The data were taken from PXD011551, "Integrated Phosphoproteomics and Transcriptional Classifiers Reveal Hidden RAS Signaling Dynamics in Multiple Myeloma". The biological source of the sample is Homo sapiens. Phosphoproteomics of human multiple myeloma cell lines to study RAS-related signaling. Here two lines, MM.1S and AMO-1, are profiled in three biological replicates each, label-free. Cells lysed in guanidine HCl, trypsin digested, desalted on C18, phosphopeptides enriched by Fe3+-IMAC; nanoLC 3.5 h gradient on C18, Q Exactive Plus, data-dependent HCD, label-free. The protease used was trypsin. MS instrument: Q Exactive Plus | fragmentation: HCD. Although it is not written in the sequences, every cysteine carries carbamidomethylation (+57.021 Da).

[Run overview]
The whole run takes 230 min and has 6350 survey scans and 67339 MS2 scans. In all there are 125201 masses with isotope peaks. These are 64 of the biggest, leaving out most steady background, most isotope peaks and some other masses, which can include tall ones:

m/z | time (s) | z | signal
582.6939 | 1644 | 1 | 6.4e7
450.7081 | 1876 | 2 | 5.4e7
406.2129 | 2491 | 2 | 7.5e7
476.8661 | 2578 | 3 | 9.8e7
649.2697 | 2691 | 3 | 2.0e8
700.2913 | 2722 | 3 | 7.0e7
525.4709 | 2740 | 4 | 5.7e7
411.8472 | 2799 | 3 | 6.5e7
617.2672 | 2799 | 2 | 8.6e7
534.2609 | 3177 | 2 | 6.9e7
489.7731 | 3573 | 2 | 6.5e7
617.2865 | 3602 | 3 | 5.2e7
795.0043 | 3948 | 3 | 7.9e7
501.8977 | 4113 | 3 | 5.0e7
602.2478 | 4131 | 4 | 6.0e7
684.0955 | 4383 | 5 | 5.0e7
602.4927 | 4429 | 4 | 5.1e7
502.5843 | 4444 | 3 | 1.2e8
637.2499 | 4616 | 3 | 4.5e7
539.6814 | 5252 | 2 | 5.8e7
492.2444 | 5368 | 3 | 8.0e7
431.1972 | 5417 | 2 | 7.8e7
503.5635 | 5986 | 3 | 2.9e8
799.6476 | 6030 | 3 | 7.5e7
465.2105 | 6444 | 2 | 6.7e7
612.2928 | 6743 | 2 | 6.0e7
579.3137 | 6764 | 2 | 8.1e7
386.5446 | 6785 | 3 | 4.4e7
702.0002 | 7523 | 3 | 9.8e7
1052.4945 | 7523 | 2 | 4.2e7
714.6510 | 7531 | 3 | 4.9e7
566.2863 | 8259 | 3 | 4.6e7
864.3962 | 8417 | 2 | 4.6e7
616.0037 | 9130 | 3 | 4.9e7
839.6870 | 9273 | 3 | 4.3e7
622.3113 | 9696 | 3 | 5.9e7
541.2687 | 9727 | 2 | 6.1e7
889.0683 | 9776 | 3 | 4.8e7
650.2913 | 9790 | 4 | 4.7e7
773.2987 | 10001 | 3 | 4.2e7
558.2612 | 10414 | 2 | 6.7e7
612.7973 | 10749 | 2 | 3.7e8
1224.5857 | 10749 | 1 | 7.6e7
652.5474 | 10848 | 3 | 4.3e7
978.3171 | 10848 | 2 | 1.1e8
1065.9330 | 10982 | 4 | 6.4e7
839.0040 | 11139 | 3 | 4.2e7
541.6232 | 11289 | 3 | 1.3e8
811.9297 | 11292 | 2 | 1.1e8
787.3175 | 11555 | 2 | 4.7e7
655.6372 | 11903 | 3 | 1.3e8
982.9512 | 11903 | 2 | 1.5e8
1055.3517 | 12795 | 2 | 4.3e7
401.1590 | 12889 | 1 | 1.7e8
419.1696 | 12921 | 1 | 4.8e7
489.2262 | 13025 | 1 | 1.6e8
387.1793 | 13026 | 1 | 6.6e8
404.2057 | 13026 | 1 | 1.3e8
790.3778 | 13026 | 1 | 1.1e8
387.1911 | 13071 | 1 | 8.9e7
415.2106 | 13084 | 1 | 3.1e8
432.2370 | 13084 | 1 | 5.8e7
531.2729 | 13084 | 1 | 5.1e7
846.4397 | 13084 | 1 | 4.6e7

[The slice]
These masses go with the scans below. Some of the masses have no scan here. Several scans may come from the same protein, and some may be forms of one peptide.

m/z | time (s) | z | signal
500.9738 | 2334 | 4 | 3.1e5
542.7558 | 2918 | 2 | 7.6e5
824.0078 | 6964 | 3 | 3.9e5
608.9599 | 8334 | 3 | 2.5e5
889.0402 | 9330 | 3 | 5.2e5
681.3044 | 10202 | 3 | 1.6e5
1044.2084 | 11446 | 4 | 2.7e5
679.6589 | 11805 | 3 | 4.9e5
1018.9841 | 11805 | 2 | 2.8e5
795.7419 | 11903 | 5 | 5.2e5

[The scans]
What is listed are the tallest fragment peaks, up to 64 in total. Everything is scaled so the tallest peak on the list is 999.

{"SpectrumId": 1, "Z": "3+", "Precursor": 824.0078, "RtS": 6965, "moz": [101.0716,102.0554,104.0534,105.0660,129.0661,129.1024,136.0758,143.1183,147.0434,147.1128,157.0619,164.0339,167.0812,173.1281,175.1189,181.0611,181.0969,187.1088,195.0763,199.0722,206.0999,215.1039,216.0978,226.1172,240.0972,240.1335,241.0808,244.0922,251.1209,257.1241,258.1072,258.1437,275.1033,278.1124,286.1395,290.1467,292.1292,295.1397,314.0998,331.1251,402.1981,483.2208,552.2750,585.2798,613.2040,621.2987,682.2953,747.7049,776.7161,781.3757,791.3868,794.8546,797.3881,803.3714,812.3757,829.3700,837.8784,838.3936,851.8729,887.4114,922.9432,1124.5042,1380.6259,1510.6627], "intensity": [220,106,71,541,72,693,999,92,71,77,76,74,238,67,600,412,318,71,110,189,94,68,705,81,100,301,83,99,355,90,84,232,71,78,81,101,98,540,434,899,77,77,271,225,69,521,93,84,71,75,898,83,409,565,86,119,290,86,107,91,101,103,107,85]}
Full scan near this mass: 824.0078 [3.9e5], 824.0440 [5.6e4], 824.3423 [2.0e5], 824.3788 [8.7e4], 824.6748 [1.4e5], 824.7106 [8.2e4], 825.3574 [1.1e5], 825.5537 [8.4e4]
Match: SQDVAVS[Phospho]PQQQQCSKS[Phospho]YVDR
Certainty: probable, 85%
Peak annotations: 175.12 [y1], 290.15 [y2], 552.28 [y4], 216.10 [b2], 331.13 [b3], 621.30 [y5-H3PO4], 1380.63 [y11-H3PO4], 803.37 [y13-H3PO4++], 199.07 [b2-NH3], 314.10 [b3-NH3], 483.22 [b5-H2O], 286.14 [int(DVA)], 101.07 [Imm-Q], 136.08 [Imm-Y]

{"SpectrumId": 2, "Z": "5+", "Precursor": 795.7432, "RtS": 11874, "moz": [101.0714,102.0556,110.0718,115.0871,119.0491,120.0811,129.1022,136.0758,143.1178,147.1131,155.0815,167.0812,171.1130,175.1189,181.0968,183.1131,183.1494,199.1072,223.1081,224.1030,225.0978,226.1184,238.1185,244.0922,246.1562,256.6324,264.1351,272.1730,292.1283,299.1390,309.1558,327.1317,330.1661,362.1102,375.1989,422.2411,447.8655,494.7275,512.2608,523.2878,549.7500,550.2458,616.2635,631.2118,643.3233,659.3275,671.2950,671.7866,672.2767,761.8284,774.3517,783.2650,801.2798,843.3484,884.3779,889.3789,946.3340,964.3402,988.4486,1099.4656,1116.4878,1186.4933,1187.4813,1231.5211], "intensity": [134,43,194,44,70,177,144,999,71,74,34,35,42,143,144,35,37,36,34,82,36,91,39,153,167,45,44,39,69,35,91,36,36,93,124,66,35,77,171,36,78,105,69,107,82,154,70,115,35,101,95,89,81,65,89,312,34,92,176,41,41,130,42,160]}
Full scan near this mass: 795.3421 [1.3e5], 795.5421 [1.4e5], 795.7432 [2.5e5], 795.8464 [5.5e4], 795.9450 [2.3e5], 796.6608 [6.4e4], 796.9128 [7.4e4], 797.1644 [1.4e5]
Match: AGPTLTDENGDDLGLPPS[Phospho]PGDTSYYQDQVDDFHEAR with an M+2 precursor
Certainty: uncertain, 60%
Next best: AGPTLTDEN[Deamidated]GDDLGLPPS[Phospho]PGDTSYYQDQVDDFHEAR with an M+1 precursor (outside chance, 10%); AGPTLTDENGDDLGLPPSPGDTS[Phospho]YYQDQVDDFHEAR with an M+2 precursor (outside chance, 10%); AGPTLTDENGDDLGLPPSPGDT[Phospho]SYYQDQVDDFHEAR with an M+2 precursor (outside chance, 5%)
Peak annotations for the leading candidate: 175.12 [y1], 246.16 [y2], 375.20 [y3], 512.26 [y4], 256.63 [y4++], 659.33 [y5], 330.17 [y5++], 774.35 [y6], 889.38 [y7], 988.45 [y8], 494.73 [y8++], 761.83 [y12++], 226.12 [b3], 1186.49 [b12], 549.75 [y9-H2O++], 550.25 [y9-NH3++], 671.30 [y11-H2O++], 671.79 [y11-NH3++], 309.16 [b4-H2O], 422.24 [b5-H2O], 523.29 [b6-H2O], 101.07 [a2], 143.12 [int(LG-CO)], 155.08 [int(GP)], 171.11 [int(LG)], 181.10 [int(PT-H2O)], 199.11 [int(PT)], 244.09 [int(EN)], 264.14 [int(YQ-CO)], 292.13 [int(YQ)], 299.14 [int(YY-CO)], 327.13 [int(YY)], 362.11 [int(PPS[Phospho])], 631.21 [int(PPS[Phospho]PGD)], 102.06 [Imm-E], 110.07 [Imm-H], 120.08 [Imm-F], 136.08 [Imm-Y]

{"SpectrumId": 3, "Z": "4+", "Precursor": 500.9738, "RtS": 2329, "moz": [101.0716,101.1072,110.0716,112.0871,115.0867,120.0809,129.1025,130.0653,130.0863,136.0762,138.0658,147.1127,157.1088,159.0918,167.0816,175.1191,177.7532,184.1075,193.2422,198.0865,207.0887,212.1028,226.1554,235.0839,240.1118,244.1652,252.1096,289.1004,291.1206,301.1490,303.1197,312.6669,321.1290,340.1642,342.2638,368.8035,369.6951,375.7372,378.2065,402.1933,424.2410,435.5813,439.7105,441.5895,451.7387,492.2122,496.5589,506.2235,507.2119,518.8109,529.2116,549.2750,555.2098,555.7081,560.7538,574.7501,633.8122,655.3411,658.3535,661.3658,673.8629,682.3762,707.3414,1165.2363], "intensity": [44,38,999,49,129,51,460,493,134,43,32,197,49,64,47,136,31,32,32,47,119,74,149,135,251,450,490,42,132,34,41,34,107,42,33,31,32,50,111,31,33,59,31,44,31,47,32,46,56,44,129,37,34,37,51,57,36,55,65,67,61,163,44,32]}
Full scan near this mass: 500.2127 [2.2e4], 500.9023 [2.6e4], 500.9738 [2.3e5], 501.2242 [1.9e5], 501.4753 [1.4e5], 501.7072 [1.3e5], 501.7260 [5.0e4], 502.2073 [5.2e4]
Match: HNS[Phospho]WSSSSRHPNQATPK
Certainty: favoured, 65%
Next best: HNSWS[Phospho]SSSRHPNQATPK (outside chance, 25%); HNSWSS[Phospho]SSRHPNQATPK (outside chance, 5%)
Peak annotations for the leading candidate: 147.11 [y1], 244.17 [y2], 658.35 [y6], 378.21 [y7++], 655.34 [y12++], 252.11 [b2], 555.21 [b9++], 529.21 [b13+++], 129.10 [y1-H2O], 130.09 [y1-NH3], 226.16 [y2-H2O], 369.70 [y7-NH3++], 235.08 [b2-NH3], 321.13 [b3-H3PO4], 507.21 [b4-H3PO4], 506.22 [b9-H3PO4++], 574.75 [b10-H3PO4++], 184.11 [int(PN-CO)], 212.10 [int(PN)], 301.15 [int(QAT)], 340.16 [int(PNQ)], 101.07 [Imm-Q], 101.11 [Imm-K], 110.07 [Imm-H], 112.09 [Imm-R-NH3], 159.09 [Imm-W], 555.71 [b9++ M+1]

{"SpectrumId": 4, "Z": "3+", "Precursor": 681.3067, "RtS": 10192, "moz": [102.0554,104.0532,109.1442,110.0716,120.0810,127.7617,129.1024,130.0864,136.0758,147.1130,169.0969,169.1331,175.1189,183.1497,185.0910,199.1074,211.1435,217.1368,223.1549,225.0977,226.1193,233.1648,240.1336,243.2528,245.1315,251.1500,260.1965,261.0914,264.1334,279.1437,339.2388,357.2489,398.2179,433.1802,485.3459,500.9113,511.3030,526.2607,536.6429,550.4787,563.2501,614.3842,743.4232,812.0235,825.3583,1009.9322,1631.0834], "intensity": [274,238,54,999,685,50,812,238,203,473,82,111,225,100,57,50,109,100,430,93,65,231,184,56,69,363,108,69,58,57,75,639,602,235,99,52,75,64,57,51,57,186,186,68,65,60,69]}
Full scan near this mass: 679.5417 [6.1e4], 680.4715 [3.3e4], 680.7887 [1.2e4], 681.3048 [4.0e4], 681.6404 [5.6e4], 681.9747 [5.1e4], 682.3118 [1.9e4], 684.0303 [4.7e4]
Match: FLHIMEDDS[Phospho]MEEKPLK
Certainty: secure, 99%
Peak annotations: 147.11 [y1], 260.20 [y2], 357.25 [y3], 485.35 [y4], 614.38 [y5], 743.42 [y6], 398.22 [b3], 511.30 [b4], 129.10 [y1-H2O], 130.09 [y1-NH3], 339.24 [y3-H2O], 233.16 [a2], 183.15 [int(PL-CO)], 211.14 [int(PL)], 217.14 [int(IM-CO)], 223.15 [int(LH-CO)], 245.13 [int(IM)], 251.15 [int(LH)], 261.09 [int(ME)], 102.06 [Imm-E], 104.05 [Imm-M], 110.07 [Imm-H], 120.08 [Imm-F]

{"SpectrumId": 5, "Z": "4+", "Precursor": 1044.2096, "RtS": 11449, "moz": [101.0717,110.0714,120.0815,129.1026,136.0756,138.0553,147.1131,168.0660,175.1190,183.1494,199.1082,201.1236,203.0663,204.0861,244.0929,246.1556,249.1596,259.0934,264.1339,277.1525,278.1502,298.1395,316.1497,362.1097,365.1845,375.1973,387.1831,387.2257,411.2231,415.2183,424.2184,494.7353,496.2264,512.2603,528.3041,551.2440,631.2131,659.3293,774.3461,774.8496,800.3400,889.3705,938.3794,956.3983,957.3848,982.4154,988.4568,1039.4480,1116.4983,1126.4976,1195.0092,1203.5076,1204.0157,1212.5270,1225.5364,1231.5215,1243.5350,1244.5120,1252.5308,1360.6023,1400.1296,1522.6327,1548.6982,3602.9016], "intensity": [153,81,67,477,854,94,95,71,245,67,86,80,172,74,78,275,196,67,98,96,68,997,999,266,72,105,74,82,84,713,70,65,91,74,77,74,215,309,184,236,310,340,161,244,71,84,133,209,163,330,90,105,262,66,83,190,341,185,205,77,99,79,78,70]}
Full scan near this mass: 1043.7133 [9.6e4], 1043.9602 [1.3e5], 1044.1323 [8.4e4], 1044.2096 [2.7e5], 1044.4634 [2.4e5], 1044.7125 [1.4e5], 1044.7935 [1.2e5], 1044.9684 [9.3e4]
Match: AKAGPT[Phospho]LTDENGDDLGLPPSPGDTSYYQDQVDDFHEAR with an M+2 precursor
Certainty: outside chance, 30%
Next best: AKAGPTLT[Phospho]DENGDDLGLPPSPGDTSYYQDQVDDFHEAR with an M+2 precursor (outside chance, 25%); AKAGPTLTDENGDDLGLPPS[Phospho]PGDTSYYQDQVDDFHEAR with an M+2 precursor (outside chance, 20%); AKAGPT[Phospho]LTDEN[Deamidated]GDDLGLPPSPGDTSYYQDQVDDFHEAR with an M+1 precursor (outside chance, 10%)
Peak annotations for the leading candidate: 175.12 [y1], 246.16 [y2], 375.20 [y3], 512.26 [y4], 659.33 [y5], 774.35 [y6], 889.37 [y7], 988.46 [y8], 494.74 [y8++], 1116.50 [y9], 1231.52 [y10], 1522.63 [y12], 1212.53 [y21++], 1203.51 [y21-H2O++], 1204.02 [y21-NH3++], 1039.45 [p-NH3++++], 551.24 [int(PPSPGD)], 101.07 [Imm-Q], 110.07 [Imm-H], 120.08 [Imm-F], 136.08 [Imm-Y]

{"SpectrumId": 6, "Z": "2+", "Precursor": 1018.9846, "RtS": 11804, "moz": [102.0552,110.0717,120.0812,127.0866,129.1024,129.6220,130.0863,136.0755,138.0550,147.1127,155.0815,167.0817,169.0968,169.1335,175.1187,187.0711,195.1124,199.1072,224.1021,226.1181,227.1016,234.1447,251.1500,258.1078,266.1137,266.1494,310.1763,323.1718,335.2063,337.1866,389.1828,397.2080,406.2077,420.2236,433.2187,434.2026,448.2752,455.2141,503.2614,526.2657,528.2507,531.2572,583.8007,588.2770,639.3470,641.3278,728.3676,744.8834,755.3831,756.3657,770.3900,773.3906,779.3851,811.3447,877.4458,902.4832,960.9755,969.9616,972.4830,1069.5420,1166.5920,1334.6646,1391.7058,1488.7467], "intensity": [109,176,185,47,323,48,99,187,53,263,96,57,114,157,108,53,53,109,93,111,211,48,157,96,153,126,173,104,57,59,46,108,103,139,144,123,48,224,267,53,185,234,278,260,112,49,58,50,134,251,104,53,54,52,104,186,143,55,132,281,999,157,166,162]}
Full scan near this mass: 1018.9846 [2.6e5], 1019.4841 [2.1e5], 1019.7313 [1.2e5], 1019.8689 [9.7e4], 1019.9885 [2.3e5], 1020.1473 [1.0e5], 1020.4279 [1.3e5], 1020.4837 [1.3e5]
Match: QGPVS[Phospho]PGPAPPPSFIMSYK
Certainty: secure, 99%
Peak annotations: 147.11 [y1], 310.18 [y2], 397.21 [y3], 528.25 [y4], 641.33 [y5], 972.48 [y8], 1069.54 [y9], 1166.59 [y10], 583.80 [y10++], 1334.66 [y12], 1391.71 [y13], 1488.75 [y14], 744.88 [y14++], 129.10 [y1-H2O], 130.09 [y1-NH3], 770.39 [y6-H2O], 526.27 [y9-H2O++], 779.39 [y15-H3PO4++], 877.45 [y17-H3PO4++], 266.11 [b3-NH3], 773.39 [b9-H3PO4], 127.09 [int(GP-CO)], 155.08 [int(GP)], 169.10 [int(PA)], 195.11 [int(PP)], 226.12 [int(GPA)], 266.15 [int(PAP)], 323.17 [int(PGPA)], 420.22 [int(PGPAP)], 639.35 [int(PPPSFI)], 120.08 [Imm-F], 136.08 [Imm-Y]

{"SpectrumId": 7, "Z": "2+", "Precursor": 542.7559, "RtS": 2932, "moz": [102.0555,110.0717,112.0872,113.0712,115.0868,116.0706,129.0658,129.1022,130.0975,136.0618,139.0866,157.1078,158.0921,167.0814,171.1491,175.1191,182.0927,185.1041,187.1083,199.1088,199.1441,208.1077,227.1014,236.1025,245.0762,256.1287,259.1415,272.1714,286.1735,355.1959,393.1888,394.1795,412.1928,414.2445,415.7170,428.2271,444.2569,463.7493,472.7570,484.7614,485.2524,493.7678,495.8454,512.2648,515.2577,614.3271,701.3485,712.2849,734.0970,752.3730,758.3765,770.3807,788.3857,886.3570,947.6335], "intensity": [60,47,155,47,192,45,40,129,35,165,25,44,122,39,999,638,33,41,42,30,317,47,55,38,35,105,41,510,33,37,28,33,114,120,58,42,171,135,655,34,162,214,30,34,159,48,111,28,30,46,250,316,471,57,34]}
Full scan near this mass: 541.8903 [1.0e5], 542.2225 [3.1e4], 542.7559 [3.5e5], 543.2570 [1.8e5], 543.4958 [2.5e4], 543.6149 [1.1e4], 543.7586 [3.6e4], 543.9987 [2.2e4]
Match: VVSSVSSS[Phospho]PR
Certainty: favoured, 70%
Next best: VVSSVSS[Phospho]SPR (outside chance, 20%); VVSSVS[Phospho]SSPR (outside chance, 5%)
Peak annotations for the leading candidate: 175.12 [y1], 272.17 [y2], 886.36 [y8], 199.14 [b2], 286.17 [b3], 157.11 [y1-H2O], 158.09 [y1-NH3], 428.23 [y4-H3PO4], 515.26 [y5-H3PO4], 614.33 [y6-H3PO4], 788.39 [y8-H3PO4], 355.20 [b4-H2O], 171.15 [a2], 493.77 [p-H3PO4++], 187.11 [int(VS)], 112.09 [Imm-R-NH3]

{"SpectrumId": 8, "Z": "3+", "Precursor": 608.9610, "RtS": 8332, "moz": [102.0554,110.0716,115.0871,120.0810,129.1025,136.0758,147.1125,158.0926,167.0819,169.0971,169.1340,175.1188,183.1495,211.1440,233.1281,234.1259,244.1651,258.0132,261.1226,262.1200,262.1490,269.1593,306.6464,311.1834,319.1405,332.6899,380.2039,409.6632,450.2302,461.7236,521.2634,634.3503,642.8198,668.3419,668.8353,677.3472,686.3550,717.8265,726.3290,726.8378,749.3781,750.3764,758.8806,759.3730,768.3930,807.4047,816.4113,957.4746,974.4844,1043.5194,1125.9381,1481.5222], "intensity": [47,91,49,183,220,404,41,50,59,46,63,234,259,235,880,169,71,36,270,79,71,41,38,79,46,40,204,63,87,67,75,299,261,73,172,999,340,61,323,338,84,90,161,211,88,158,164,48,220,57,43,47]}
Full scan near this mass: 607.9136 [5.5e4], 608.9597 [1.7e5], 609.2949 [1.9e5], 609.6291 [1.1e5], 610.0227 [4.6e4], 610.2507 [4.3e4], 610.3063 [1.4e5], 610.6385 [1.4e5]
Match: IPYPGRS[Phospho]PQDLASTSR
Certainty: secure, 99%
Peak annotations: 175.12 [y1], 262.15 [y2], 450.23 [y4], 521.26 [y5], 634.35 [y6], 749.38 [y7], 974.48 [y9], 726.33 [y13++], 211.14 [b2], 158.09 [y1-NH3], 957.47 [y9-NH3], 1043.52 [y10-H3PO4], 677.35 [y13-H3PO4++], 717.83 [y13-NH3++], 758.88 [y14-H3PO4++], 807.40 [y15-H3PO4++], 183.15 [a2], 233.13 [int(PY-CO)], 261.12 [int(PY)], 311.18 [int(PGR)], 136.08 [Imm-Y]

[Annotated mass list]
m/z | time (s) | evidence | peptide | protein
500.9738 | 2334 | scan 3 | HNS[Phospho]WSSSSRHPNQATPK (site uncertain) | EDC3
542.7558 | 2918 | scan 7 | VVSSVSSS[Phospho]PR (site uncertain) | KDM5A
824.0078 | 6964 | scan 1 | SQDVAVS[Phospho]PQQQQCSKS[Phospho]YVDR | EDC3
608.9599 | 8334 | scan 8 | IPYPGRS[Phospho]PQDLASTSR | CBX8
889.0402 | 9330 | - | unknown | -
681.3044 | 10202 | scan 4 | FLHIMEDDS[Phospho]MEEKPLK | KDM5A
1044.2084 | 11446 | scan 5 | AKAGPT[Phospho]LTDENGDDLGLPPSPGDTSYYQDQVDDFHEAR with an M+2 precursor (only a guess) | UTP3, if the peptide is right
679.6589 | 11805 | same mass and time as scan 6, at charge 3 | QGPVS[Phospho]PGPAPPPSFIMSYK | KDM5A
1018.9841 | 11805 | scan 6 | QGPVS[Phospho]PGPAPPPSFIMSYK | KDM5A
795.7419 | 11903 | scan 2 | AGPTLTDENGDDLGLPPS[Phospho]PGDTSYYQDQVDDFHEAR with an M+2 precursor (modification uncertain) | UTP3

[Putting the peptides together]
- Scans 1 and 3: 2 peptides of Enhancer of mRNA-decapping protein 3 (EDC3, Q96F86). These scans cover residues 125-144 and 159-175 of its 508 residues.
- Scans 4, 6 and 7: 3 peptides of Lysine-specific demethylase 5A (KDM5A, P29375). These scans cover residues 1324-1333, 1480-1495 and 1662-1680 of its 1690 residues.